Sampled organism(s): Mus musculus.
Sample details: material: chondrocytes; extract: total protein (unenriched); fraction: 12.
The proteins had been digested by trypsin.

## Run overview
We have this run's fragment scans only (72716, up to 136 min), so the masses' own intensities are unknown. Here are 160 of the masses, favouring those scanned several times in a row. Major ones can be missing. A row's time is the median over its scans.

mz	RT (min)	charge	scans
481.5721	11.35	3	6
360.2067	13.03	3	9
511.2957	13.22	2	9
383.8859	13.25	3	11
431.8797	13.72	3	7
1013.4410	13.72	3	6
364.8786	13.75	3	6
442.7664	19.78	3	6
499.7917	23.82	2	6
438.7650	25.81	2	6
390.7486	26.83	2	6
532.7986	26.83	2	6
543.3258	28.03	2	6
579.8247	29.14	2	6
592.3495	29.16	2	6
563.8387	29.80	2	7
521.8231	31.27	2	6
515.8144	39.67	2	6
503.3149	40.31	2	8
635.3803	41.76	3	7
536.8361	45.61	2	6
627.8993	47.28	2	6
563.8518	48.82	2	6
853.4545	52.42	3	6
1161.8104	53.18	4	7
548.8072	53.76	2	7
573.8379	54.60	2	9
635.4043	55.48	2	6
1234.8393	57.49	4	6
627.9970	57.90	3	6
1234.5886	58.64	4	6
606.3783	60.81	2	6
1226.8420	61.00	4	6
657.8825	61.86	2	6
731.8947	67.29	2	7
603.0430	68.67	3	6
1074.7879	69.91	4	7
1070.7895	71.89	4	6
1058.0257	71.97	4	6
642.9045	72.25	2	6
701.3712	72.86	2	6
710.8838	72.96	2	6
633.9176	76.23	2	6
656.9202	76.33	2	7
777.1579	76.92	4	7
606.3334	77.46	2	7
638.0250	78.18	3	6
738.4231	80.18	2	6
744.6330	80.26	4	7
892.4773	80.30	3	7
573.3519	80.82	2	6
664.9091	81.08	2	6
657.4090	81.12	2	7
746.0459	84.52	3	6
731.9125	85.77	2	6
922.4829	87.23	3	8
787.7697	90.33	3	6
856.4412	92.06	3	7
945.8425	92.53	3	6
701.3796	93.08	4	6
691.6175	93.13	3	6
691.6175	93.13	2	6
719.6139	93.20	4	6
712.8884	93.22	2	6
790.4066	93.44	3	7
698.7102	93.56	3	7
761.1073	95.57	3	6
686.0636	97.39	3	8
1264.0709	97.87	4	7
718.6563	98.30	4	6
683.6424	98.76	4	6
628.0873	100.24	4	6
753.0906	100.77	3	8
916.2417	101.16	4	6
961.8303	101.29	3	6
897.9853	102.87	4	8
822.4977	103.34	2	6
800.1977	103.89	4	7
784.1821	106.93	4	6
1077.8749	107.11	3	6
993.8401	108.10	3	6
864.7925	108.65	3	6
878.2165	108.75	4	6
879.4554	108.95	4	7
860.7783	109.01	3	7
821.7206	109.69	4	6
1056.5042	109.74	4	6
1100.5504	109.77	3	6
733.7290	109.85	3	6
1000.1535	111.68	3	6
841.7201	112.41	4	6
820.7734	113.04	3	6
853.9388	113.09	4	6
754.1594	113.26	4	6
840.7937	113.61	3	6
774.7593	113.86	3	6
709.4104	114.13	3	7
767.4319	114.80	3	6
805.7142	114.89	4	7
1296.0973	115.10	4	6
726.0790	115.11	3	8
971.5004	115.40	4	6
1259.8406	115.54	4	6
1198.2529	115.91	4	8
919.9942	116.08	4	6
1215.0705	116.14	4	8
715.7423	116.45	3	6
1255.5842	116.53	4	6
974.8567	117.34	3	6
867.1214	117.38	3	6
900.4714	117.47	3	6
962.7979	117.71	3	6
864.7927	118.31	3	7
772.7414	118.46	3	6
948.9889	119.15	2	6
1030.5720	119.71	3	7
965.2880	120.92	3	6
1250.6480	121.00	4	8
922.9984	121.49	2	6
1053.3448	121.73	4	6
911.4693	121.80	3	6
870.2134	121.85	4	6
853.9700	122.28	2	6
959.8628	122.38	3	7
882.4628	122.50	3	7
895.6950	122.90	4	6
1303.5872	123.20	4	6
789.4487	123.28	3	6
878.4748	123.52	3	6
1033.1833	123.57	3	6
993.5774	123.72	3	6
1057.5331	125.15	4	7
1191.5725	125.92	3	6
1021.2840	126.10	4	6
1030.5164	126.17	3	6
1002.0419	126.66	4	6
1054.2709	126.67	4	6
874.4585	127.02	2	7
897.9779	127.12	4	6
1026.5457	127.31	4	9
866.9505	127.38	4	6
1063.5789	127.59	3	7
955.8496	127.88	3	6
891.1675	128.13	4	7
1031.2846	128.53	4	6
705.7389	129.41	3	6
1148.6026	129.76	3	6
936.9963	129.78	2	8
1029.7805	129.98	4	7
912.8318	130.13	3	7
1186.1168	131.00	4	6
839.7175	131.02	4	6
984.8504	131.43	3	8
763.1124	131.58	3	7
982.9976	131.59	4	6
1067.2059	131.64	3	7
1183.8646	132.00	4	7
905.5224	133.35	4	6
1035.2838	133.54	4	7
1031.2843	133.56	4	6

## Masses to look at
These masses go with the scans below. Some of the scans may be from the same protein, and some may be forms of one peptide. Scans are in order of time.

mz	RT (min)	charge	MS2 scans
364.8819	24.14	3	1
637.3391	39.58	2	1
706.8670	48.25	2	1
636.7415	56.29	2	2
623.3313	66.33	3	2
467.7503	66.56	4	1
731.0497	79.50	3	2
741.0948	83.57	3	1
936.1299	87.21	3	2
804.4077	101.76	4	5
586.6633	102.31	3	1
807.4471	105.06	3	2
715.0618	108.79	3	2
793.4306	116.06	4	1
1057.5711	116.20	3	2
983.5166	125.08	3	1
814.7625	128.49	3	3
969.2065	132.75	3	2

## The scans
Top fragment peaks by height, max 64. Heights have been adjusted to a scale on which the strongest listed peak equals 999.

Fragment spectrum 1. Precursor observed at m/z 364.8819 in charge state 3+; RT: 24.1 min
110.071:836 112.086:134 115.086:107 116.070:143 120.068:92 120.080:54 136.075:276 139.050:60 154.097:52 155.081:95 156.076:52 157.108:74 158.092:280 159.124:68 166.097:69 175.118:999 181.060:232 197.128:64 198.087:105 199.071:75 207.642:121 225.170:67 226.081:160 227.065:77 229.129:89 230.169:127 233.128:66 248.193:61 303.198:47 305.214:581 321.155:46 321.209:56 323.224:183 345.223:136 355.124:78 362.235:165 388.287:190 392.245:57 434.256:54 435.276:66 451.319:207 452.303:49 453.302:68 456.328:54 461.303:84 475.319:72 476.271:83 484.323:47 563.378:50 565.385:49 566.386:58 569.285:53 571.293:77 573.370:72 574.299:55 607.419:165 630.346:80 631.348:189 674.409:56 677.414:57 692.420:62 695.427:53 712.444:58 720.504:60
Candidates: none found

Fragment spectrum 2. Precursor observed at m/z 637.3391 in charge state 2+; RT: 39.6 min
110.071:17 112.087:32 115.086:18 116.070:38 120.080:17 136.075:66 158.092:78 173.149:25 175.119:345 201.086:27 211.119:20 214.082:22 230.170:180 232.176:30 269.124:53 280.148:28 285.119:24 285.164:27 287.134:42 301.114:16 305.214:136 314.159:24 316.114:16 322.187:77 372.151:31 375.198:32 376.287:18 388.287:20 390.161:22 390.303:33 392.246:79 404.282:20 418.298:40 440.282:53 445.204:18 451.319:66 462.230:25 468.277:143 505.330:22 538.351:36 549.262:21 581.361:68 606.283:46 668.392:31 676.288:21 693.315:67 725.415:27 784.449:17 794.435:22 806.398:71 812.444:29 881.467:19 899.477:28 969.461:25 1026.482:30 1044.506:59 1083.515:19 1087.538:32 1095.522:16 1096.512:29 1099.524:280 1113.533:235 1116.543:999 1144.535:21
Candidates:
- (+304.21)-YISGSSAER (prob. 0.99)
Identified fragments:
112.09 imm(R-NH3)
136.08 imm(Y)
158.09 y1-NH3
175.12 y1
287.13 y2-NH3
305.21 intact tag
375.20 y3
440.28 a1
445.20 y4-NH3
462.23 y4
468.28 b1
549.26 y5
581.36 b2
606.28 y6
668.39 b3
676.29 y7-NH3
693.32 y7
725.42 b4
784.45 a5
794.44 b5-H2O
806.40 y8
812.44 b5
881.47 b6-H2O
899.48 b6

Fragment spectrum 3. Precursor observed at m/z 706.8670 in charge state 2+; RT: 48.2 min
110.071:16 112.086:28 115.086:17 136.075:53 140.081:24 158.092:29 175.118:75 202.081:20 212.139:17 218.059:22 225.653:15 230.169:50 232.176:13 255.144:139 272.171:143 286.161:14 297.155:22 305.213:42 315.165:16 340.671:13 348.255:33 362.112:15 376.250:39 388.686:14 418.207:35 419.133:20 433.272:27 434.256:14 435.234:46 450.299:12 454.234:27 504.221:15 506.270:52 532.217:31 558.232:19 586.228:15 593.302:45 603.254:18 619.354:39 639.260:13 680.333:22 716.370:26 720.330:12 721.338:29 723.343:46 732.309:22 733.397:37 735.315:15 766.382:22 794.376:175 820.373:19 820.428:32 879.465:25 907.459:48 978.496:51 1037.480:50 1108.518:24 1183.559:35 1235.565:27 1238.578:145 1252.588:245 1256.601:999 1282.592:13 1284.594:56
Candidates:
- (+304.21)-AGC(+57.02)SNIAYPR (prob. 0.99)
Identified fragments:
112.09 imm(R-NH3)
136.08 imm(Y)
158.09 y1-NH3
175.12 y1
255.14 y2-NH3
272.17 y2
297.16 int. SNI-H2O
305.21 intact tag
315.17 int. SNI
348.26 a1
362.11 int. C(+57.02)SN
376.25 b1
418.21 y3-NH3
419.13 int. GC(+57.02)SN
433.27 b2
435.23 y3
506.27 y4
593.30 b3
619.35 y5
680.33 b4
716.37 y6-NH3
733.40 y6
766.38 a5
794.38 b5
820.43 y7
879.47 a6
907.46 b6
978.50 b7
1037.48 y9

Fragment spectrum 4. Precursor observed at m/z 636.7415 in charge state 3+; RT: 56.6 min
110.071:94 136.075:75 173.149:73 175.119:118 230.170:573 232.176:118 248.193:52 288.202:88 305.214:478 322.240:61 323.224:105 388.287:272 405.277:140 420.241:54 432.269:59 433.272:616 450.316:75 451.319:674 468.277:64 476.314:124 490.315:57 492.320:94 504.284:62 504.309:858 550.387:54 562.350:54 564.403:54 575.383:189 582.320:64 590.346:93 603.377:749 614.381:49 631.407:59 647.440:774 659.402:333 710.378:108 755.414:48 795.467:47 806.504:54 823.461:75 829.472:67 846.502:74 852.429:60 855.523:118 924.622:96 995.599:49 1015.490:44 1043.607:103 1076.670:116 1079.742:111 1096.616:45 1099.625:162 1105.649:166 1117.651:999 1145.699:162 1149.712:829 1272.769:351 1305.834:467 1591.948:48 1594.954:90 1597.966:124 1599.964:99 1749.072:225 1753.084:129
Candidates:
- (+304.21)-QAVPEK(+304.21)PVK(+304.21) (prob. 0.99)
Identified fragments:
305.21 intact tag
405.28 a1
433.27 b1
451.32 y1
476.31 a2
504.31 b2
550.39 y2
575.38 a3
603.38 b3
647.44 y3
659.40 int. PEK(+304.21)
829.47 b5
855.52 int. PEK(+304.21)PV
1079.74 y4
1305.83 y6

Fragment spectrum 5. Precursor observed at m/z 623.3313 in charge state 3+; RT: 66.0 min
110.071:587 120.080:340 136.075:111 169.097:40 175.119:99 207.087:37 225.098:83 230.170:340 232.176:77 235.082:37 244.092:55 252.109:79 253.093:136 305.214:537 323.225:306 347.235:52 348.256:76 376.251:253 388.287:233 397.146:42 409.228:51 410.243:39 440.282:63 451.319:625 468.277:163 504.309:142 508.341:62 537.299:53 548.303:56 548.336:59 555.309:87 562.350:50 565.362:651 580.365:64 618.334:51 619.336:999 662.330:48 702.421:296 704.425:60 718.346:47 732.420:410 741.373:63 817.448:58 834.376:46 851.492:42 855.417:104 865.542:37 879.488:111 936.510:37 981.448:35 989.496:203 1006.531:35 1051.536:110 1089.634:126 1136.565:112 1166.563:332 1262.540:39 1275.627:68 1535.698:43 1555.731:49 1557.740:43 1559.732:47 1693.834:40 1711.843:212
Candidates:
- (+304.21)-AQDLFGDDHNK(+304.21) (prob. 0.99)
Identified fragments:
110.07 imm(H)
120.08 imm(F)
225.10 int. DH-CO
244.09 int. QD
252.11 int. HN
253.09 int. DH
305.21 intact tag
348.26 a1
376.25 b1
409.23 y4²⁺
451.32 y1
504.31 b2
548.34 y2-NH3
565.36 y2
619.34 b3
702.42 y3
704.43 a4
732.42 b4
817.45 y4
851.49 a5
879.49 b5
936.51 b6
989.50 y6
1051.54 b7
1136.57 y7
1166.56 b8

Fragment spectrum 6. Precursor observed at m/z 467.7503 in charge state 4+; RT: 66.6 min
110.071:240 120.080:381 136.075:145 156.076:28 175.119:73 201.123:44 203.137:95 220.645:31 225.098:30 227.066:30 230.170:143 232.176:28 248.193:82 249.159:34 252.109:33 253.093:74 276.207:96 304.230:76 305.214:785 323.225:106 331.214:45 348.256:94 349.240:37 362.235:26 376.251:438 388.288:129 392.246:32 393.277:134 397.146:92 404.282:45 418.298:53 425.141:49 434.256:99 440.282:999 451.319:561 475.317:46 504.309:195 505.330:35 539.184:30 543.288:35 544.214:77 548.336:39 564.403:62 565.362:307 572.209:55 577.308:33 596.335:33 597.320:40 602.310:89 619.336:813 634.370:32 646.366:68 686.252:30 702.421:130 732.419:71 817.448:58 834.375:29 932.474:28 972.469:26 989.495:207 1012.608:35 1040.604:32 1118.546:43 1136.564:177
The same neutral mass as scan 5, in a different charge state. Shared peaks include scan 5's b3, b4, y1, y2, y3, y4, y6 and y7.
Candidates:
- (+304.21)-AQDLFGDDHNK(+304.21) (prob. 0.99)
Identified fragments:
110.07 imm(H)
120.08 imm(F)
225.10 int. DH-CO
252.11 int. HN
253.09 int. DH
305.21 intact tag
348.26 a1
376.25 b1
425.14 int. GDDH
451.32 y1
504.31 b2
548.34 y2-NH3
565.36 y2
602.31 b3-NH3
619.34 b3
702.42 y3
732.42 b4
817.45 y4
932.47 y5
972.47 y6-NH3
989.50 y6
1118.55 y7-H2O
1136.56 y7

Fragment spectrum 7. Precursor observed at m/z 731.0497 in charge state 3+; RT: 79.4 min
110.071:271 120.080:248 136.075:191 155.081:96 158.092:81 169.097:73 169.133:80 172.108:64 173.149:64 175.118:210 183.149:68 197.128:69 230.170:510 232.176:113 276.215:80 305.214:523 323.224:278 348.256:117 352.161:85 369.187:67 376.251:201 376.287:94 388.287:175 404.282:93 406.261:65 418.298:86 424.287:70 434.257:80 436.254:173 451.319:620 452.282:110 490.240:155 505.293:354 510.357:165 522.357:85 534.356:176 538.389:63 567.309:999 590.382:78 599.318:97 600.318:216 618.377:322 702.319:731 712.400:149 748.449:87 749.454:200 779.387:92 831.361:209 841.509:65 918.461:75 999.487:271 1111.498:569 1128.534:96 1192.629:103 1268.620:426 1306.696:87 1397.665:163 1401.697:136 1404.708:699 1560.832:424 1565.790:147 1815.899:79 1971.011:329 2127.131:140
Candidates:
- (+304.21)-FDPDRFADEPVM(+15.99)K(+304.21) (prob. 0.99)
Identified fragments:
120.08 imm(F)
305.21 intact tag
369.19 int. PDR
424.29 a1
451.32 y1
452.28 b1
490.24 int. DRFA
534.36 y2-CH4SO
567.31 b2
702.32 int. PDRFAD
779.39 b4
918.46 b5-NH3
1268.62 b8
1397.67 b9
1560.83 y11-CH4SO

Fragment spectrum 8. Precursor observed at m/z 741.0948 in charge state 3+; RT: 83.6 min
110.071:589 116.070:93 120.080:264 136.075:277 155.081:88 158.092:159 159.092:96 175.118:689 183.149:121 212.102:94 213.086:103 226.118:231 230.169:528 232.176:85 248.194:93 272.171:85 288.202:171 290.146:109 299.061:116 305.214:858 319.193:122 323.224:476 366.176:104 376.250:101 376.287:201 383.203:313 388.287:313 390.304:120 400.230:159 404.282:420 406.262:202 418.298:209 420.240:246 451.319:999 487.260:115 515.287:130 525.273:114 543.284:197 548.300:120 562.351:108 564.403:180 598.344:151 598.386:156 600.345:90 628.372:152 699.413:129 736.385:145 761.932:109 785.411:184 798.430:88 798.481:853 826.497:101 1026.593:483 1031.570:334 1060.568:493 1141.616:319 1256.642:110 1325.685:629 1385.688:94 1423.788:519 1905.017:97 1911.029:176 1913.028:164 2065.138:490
Candidates:
- (+304.21)-VK(+304.21)EDDLDVVLSPQR (prob. 0.99)
Identified fragments:
158.09 y1-NH3
175.12 y1
305.21 intact tag
376.29 a1
383.20 y3-NH3
400.23 y3
404.28 b1
487.26 y4
598.34 b5²⁺
600.35 y5
699.41 y6
761.93 b8²⁺
798.48 y7
1026.59 y9
1141.62 y10
1256.64 y11
1385.69 y12
1423.79 b7

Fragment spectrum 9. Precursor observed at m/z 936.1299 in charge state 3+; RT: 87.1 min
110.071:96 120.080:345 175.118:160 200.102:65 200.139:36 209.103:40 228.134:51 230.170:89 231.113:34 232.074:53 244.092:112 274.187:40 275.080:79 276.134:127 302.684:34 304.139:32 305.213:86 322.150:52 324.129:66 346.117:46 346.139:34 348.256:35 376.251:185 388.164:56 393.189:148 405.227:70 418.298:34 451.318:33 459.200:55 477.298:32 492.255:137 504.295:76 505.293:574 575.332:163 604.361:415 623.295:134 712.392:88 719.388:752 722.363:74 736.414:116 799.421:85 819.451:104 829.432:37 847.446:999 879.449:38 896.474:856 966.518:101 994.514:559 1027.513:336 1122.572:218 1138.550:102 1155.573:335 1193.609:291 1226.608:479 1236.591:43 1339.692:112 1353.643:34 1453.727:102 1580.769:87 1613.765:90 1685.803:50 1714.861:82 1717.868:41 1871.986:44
Candidates:
- (+304.21)-AEVDQFQAC(+57.02)NLAQMPSHAVMVR (prob. 0.99)
Identified fragments:
110.07 imm(H)
120.08 imm(F)
175.12 y1
200.10 int. QA
200.14 int. NL-CO
209.10 int. HA
228.13 int. NL
232.07 int. AC(+57.02)
244.09 int. DQ
274.19 y2
275.08 int. C(+57.02)N
276.13 int. QF
304.14 int. PSH-H2O
305.21 intact tag
322.15 int. PSH
346.12 int. AC(+57.02)N
348.26 a1
376.25 b1
388.16 int. C(+57.02)NL
393.19 int. PSHA
405.23 y3
459.20 int. AC(+57.02)NL
477.30 a2
492.26 int. PSHAV
504.30 y4
505.29 b2
575.33 y5
604.36 b3
623.30 int. PSHAVM
712.39 y6
719.39 b4
799.42 y7
819.45 a5
829.43 b5-H2O
847.45 b5
879.45 y8-NH3
896.47 y8
966.52 a6
994.51 b6
1027.51 y9
1122.57 b7
1138.55 y10-NH3
1155.57 y10
1193.61 b8
1226.61 y11
1339.69 y12
1353.64 b9
1453.73 y13
1580.77 b11
1613.77 y14

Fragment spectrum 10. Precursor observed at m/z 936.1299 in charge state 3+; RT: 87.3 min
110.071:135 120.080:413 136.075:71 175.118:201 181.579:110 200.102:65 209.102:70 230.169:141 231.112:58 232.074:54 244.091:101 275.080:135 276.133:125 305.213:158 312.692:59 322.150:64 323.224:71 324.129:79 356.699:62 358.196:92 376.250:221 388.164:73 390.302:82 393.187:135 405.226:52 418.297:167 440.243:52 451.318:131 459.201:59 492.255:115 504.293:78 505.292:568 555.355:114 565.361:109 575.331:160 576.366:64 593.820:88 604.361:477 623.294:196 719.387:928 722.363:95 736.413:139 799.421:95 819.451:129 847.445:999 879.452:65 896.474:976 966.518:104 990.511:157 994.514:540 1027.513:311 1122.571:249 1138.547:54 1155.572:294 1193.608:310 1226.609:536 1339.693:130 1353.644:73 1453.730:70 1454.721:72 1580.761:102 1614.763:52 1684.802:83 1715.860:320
The same precursor as scan 9 and at about the same time. The peaks in common include scan 9's y5, y7, y8, y9, y10, y11, y12 and y13.
Candidates:
- (+304.21)-AEVDQFQAC(+57.02)NLAQMPSHAVMVR (prob. 0.99)
Identified fragments:
110.07 imm(H)
120.08 imm(F)
175.12 y1
200.10 int. QA
209.10 int. HA
232.07 int. AC(+57.02)
244.09 int. DQ
275.08 int. C(+57.02)N
276.13 int. QF
305.21 intact tag
322.15 int. PSH
356.70 y6²⁺
376.25 b1
388.16 int. C(+57.02)NL
393.19 int. PSHA
405.23 y3
459.20 int. AC(+57.02)NL
492.26 int. PSHAV
504.29 y4
505.29 b2
575.33 y5
576.37 a3
604.36 b3
623.29 int. PSHAVM
719.39 b4
799.42 y7
819.45 a5
847.45 b5
879.45 y8-NH3
896.47 y8
966.52 a6
994.51 b6
1027.51 y9
1122.57 b7
1138.55 y10-NH3
1155.57 y10
1193.61 b8
1226.61 y11
1339.69 y12
1353.64 b9
1453.73 y13
1454.72 y13 13C
1580.76 b11
1684.80 y15

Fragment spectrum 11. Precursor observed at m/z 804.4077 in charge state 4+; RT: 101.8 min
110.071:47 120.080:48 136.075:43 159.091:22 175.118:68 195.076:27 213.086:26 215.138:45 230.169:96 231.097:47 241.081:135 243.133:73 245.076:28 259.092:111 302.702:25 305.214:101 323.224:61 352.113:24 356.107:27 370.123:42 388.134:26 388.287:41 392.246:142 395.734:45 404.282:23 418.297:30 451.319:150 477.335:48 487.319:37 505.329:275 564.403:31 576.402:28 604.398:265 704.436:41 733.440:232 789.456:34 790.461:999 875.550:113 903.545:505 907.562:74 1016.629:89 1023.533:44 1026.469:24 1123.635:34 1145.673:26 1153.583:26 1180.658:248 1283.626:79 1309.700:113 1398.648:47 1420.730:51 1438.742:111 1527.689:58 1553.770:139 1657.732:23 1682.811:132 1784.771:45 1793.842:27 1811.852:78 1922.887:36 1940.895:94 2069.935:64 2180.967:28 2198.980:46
Candidates:
- (+304.21)-SIVEGIIEEEEEDEEGSESVNK(+304.21)R (prob. 0.99)
Identified fragments:
175.12 y1
215.14 int. IE-CO
231.10 int. EE-CO
241.08 int. EE-H2O
243.13 int. IE
245.08 int. ED
259.09 int. EE
305.21 intact tag
370.12 int. EEE-H2O
388.13 int. EEE
392.25 b1
477.34 a2
487.32 b2-H2O
505.33 b2
576.40 a3
604.40 b3
704.44 y3-NH3
733.44 b4
790.46 b5
875.55 a6
903.55 b6
907.56 y5
1016.63 b7
1026.47 y15-H2O²⁺
1123.64 y7
1145.67 b8
1180.66 y8
1309.70 y9
1420.73 y10-H2O
1438.74 y10
1553.77 y11
1682.81 y12
1793.84 y13-H2O
1811.85 y13
1922.89 y14-H2O
1940.90 y14
2069.94 y15
2180.97 y16-H2O
2198.98 y16

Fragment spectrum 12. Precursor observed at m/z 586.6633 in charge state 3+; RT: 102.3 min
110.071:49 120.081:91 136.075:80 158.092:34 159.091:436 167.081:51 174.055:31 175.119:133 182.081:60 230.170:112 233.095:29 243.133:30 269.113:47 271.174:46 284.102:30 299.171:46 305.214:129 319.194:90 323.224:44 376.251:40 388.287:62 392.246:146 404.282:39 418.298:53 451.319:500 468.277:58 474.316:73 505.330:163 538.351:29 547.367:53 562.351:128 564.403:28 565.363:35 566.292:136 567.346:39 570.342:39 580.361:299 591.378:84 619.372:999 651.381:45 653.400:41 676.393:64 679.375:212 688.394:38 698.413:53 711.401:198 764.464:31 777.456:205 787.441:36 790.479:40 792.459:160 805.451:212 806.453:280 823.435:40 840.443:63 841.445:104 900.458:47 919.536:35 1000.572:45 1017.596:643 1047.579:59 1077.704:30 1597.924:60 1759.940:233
Candidates:
- (+304.21)-SLNWLEMEK(+304.21) (prob. 0.99)
Identified fragments:
159.09 imm(W)
243.13 int. LE
305.21 intact tag
392.25 b1
451.32 y1
505.33 b2
562.35 y2-H2O
580.36 y2
591.38 a3
619.37 b3
711.40 y3
777.46 a4
787.44 b4-H2O
805.45 b4
840.44 y4
1047.58 b6

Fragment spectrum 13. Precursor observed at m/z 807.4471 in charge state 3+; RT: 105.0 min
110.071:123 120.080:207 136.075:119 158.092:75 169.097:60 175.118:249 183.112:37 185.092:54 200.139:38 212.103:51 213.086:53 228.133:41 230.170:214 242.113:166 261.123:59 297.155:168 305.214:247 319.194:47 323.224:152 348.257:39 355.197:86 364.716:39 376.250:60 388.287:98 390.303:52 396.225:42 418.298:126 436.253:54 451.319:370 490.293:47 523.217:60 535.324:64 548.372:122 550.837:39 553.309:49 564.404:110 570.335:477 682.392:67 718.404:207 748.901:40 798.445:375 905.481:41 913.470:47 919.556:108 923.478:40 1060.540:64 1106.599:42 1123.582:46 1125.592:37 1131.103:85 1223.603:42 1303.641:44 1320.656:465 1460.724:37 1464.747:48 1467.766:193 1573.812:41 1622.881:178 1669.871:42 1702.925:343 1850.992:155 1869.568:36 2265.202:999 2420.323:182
Candidates:
- (+304.21)-ANIDILRPYFDVEPAQVR (prob. 0.99)
Identified fragments:
120.08 imm(F)
136.08 imm(Y)
158.09 y1-NH3
169.10 int. PA
175.12 y1
200.14 int. NI-CO
228.13 int. NI
261.12 int. PY
297.16 int. PAQ
305.21 intact tag
348.26 a1
376.25 b1
396.23 int. PAQV
490.29 b2
523.22 int. PYFD
550.84 b7²⁺
553.31 y5-NH3
570.34 y5
718.40 b4
798.45 y7
913.47 y8
1060.54 y9
1223.60 y10
1320.66 y11
1622.88 b11
1702.93 y14
1850.99 b13
2420.32 parent

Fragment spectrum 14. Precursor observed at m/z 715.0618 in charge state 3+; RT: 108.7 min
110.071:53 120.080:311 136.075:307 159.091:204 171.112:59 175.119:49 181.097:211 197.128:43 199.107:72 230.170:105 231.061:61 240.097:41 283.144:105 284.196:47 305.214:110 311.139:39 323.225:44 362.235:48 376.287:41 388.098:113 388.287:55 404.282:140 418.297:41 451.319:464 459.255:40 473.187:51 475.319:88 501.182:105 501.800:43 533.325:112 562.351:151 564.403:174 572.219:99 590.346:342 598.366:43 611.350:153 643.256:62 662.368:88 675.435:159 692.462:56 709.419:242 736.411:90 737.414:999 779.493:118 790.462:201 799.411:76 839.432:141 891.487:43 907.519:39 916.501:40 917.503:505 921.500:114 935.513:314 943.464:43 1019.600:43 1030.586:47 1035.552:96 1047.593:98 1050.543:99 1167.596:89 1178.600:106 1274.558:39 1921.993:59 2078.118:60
Candidates:
- (+304.21)-GISLN(+0.98)MEQWSQLK(+304.21) (prob. 0.98)
Identified fragments:
159.09 imm(W)
305.21 intact tag
362.24 b1
451.32 y1
475.32 b2
562.35 b3
564.40 y2
675.44 b4
692.46 y3
779.49 y4
790.46 b5
921.50 b6
1050.54 b7
1178.60 b8

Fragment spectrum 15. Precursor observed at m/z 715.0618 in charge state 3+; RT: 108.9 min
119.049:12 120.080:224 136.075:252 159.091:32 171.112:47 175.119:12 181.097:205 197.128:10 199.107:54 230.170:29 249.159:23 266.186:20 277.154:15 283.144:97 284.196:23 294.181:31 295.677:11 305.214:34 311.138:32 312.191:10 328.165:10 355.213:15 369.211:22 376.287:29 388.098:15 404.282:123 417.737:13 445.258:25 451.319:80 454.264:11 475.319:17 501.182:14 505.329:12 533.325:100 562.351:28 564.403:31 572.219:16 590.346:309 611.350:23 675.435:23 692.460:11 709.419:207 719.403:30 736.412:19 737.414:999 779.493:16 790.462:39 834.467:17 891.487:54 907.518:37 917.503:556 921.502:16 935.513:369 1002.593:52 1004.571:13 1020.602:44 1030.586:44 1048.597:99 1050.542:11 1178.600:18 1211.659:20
Same precursor as scan 14 and at about the same time. The peaks in common include that scan's b5, b6, b7, b8, y1, y2, y3 and y4.
Candidates:
- (+304.21)-GISLN(+0.98)MEQWSQLK(+304.21) (prob. 0.90)
Identified fragments:
159.09 imm(W)
305.21 intact tag
451.32 y1
475.32 b2
562.35 b3
564.40 y2
675.44 b4
692.46 y3
779.49 y4
790.46 b5
921.50 b6
1050.54 b7
1178.60 b8

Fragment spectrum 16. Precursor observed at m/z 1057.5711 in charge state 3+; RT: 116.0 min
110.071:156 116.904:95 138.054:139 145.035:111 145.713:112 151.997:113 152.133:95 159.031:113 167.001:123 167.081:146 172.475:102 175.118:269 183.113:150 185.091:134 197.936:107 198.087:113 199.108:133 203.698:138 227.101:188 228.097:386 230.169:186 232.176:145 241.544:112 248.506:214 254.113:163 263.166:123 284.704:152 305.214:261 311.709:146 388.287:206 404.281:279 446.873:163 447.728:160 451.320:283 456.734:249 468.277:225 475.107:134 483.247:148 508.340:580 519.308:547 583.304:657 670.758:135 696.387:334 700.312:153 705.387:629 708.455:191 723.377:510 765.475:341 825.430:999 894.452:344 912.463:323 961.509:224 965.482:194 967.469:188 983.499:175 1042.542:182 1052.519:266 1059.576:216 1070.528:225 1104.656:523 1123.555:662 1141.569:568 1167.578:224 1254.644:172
Candidates:
- (+304.21)-YDLESASAILPSSALEDPELGSLGK(+304.21) (prob. 0.99)
Identified fragments:
167.08 int. PS-H2O
185.09 int. PS
199.11 int. PE-CO
227.10 int. PE
305.21 intact tag
451.32 y1
468.28 b1
508.34 y2
583.30 b2
696.39 b3
708.46 y4
765.48 y5
825.43 b4
894.45 b5-H2O
912.46 b5
965.48 b6-H2O
983.50 b6
1042.54 a7
1052.52 b7-H2O
1070.53 b7
1104.66 y8
1123.56 b8-H2O
1141.57 b8
1254.64 b9

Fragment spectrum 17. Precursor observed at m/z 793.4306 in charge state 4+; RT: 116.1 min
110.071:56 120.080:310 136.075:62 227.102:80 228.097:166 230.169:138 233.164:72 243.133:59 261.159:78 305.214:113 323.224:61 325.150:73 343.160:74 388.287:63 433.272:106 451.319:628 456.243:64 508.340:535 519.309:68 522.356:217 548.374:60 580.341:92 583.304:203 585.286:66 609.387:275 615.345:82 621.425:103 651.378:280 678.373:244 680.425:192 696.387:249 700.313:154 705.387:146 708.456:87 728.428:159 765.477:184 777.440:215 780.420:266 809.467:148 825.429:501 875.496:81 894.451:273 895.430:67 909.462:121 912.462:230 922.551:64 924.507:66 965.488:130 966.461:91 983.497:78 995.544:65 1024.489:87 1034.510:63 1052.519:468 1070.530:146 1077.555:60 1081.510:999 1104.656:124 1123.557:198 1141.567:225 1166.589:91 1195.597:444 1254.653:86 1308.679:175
The same neutral mass as scan 16, in a different charge state and at about the same time. The peaks in common include scan 16's b7, b8, b9, y1, y2, y4, y5 and y8.
Candidates:
- (+304.21)-YDLESASAILPSSALEDPELGSLGK(+304.21) (prob. 0.99)
Identified fragments:
136.08 imm(Y)
227.10 int. PE
243.13 int. LE
305.21 intact tag
343.16 int. PSSA
451.32 y1
456.24 int. PSSAL
508.34 y2
583.30 b2
585.29 int. PSSALE
621.43 y3
678.37 b3-H2O
696.39 b3
708.46 y4
765.48 y5
825.43 b4
894.45 b5-H2O
912.46 b5
965.49 b6-H2O
983.50 b6
1052.52 b7-H2O
1070.53 b7
1104.66 y8
1123.56 b8-H2O
1141.57 b8
1254.65 b9

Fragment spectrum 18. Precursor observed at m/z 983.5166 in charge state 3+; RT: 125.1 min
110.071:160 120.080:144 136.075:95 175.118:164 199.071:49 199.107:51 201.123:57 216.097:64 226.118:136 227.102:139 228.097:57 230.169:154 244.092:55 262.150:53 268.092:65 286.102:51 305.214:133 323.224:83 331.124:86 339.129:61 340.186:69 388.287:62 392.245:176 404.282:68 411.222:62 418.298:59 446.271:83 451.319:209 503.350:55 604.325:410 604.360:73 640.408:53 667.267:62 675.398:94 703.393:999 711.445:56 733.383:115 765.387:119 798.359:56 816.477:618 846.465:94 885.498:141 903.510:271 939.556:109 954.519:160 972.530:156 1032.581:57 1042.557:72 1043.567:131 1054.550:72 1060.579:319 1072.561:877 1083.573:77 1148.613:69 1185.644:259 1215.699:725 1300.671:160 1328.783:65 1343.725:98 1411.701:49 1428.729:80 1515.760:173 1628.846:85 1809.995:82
Candidates:
- (+304.21)-SPDVISSASTALSQDIPEIASEALSR (prob. 0.99)
Identified fragments:
175.12 y1
199.11 int. PE-CO
201.12 int. IS
216.10 int. SQ
227.10 int. PE
244.09 int. QD
262.15 y2
305.21 intact tag
331.12 int. SQD
340.19 int. IPE
392.25 b1
411.22 int. PEIA
446.27 y4
604.33 b3
675.40 a4
703.39 b4
733.38 y7
816.48 b5
846.47 y8
885.50 b6-H2O
903.51 b6
972.53 b7-H2O
1043.57 b8-H2O
1054.55 y10-H2O
1072.56 y10
1148.61 b9
1185.64 y11
1300.67 y12
1411.70 y13-NH3
1428.73 y13
1515.76 y14
1628.85 y15

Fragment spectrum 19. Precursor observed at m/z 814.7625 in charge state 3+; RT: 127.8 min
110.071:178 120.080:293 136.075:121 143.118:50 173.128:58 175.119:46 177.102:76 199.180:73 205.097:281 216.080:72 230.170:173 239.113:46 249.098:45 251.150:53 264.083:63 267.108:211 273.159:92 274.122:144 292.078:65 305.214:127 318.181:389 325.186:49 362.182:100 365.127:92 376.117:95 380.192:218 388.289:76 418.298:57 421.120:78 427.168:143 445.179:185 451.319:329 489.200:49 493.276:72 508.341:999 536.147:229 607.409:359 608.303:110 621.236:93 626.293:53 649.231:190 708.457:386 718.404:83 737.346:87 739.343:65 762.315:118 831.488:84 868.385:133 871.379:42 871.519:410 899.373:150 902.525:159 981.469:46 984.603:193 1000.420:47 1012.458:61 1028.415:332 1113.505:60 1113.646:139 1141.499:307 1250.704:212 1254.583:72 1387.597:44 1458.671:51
Candidates:
- FGIIC(+57.02)MEDLIHEIYTVGK(+304.21) (prob. 0.99)
Identified fragments:
110.07 imm(H)
120.08 imm(F)
136.08 imm(Y)
177.10 a2
205.10 b2
239.11 int. HE-CO
249.10 int. HE-H2O
251.15 int. IH
264.08 int. C(+57.02)M-CO
267.11 int. HE
274.12 int. IC(+57.02)
292.08 int. C(+57.02)M
305.21 intact tag
318.18 b3
362.18 int. IHE-H2O
376.12 int. MED
380.19 int. IHE
421.12 int. C(+57.02)ME
451.32 y1
489.20 int. MEDL
493.28 int. LIHE
508.34 y2
536.15 int. C(+57.02)MED
607.41 y3
708.46 y4
871.52 y5
984.60 y6
1113.65 y7
1250.70 y8
1458.67 b12

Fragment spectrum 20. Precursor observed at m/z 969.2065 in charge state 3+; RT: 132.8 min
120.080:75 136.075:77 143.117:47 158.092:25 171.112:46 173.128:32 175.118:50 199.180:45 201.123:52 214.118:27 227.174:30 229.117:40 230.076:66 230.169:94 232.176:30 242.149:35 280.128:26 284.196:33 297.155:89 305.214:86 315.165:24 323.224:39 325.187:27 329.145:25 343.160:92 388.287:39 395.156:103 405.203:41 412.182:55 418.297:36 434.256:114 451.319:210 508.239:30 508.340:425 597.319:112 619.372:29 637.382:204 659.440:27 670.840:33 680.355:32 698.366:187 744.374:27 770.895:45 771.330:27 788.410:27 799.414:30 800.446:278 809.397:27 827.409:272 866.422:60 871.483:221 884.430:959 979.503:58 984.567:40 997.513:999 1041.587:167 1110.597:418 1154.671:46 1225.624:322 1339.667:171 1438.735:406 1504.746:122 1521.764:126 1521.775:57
Candidates:
- (+304.21)-EYTEGLLDNVTVLIGIAYEGK(+304.21) (prob. 0.99)
Identified fragments:
136.08 imm(Y)
143.12 int. GL-CO
171.11 int. GL
173.13 int. VT-CO
199.18 int. LL-CO
201.12 int. VT
214.12 int. NV
227.17 int. LL
229.12 int. LD
230.08 int. DN
242.15 int. GIA
284.20 int. GLL
297.16 int. NVT-H2O
305.21 intact tag
315.17 int. NVT
329.15 int. DNV
343.16 int. LDN
434.26 b1
451.32 y1
508.34 y2
597.32 b2
619.37 y3-H2O
637.38 y3
680.36 b3-H2O
698.37 b3
799.41 a4
800.45 y4
809.40 b4-H2O
827.41 b4
866.42 b5-H2O
871.48 y5
884.43 b5
979.50 b6-H2O
984.57 y6
997.51 b6
1041.59 y7
1110.60 b7
1154.67 y8
1225.62 b8
1339.67 b9
1438.74 b10
1521.78 b11-H2O

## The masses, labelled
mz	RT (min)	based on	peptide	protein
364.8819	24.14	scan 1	unlabelled	-
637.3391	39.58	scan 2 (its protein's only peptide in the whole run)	(+304.21)-YISGSSAER	Rhbdd2 (rests on one peptide)
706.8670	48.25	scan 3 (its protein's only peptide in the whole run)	(+304.21)-AGC(+57.02)SNIAYPR	Slc5a3 (rests on one peptide)
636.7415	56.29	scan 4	(+304.21)-QAVPEK(+304.21)PVK(+304.21)	Sub1
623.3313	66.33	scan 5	(+304.21)-AQDLFGDDHNK(+304.21)	Meltf
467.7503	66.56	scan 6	(+304.21)-AQDLFGDDHNK(+304.21)	Meltf
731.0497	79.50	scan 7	(+304.21)-FDPDRFADEPVM(+15.99)K(+304.21)	Cyp20a1
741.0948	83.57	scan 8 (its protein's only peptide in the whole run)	(+304.21)-VK(+304.21)EDDLDVVLSPQR	Eif4enif1 (rests on one peptide)
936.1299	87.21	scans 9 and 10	(+304.21)-AEVDQFQAC(+57.02)NLAQMPSHAVMVR	Meltf
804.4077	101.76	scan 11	(+304.21)-SIVEGIIEEEEEDEEGSESVNK(+304.21)R	Ppme1
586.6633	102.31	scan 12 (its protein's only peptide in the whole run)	(+304.21)-SLNWLEMEK(+304.21)	Psmg2 (rests on one peptide)
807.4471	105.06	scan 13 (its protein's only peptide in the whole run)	(+304.21)-ANIDILRPYFDVEPAQVR	Yipf3 (rests on one peptide)
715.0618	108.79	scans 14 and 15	(+304.21)-GISLN(+0.98)MEQWSQLK(+304.21)	Sub1
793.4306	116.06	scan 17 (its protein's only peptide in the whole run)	(+304.21)-YDLESASAILPSSALEDPELGSLGK(+304.21)	Rab11fip5 (rests on one peptide)
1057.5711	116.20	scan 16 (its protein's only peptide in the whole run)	(+304.21)-YDLESASAILPSSALEDPELGSLGK(+304.21)	Rab11fip5 (rests on one peptide)
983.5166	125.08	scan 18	(+304.21)-SPDVISSASTALSQDIPEIASEALSR	Edc4
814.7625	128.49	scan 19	FGIIC(+57.02)MEDLIHEIYTVGK(+304.21)	Rpl7
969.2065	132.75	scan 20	(+304.21)-EYTEGLLDNVTVLIGIAYEGK(+304.21)	Bpnt1

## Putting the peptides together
- Scans 4, 14 and 15: 2 peptides of Activated RNA polymerase II transcriptional coactivator p15 (Sub1, P11031). These scans cover residues 30-38 and 102-114 of its 127 residues.
- Scans 5, 6, 9 and 10: 2 peptides of Melanotransferrin (Meltf, Q9R0R1). These scans cover residues 609-630 and 645-655 of its 738 residues.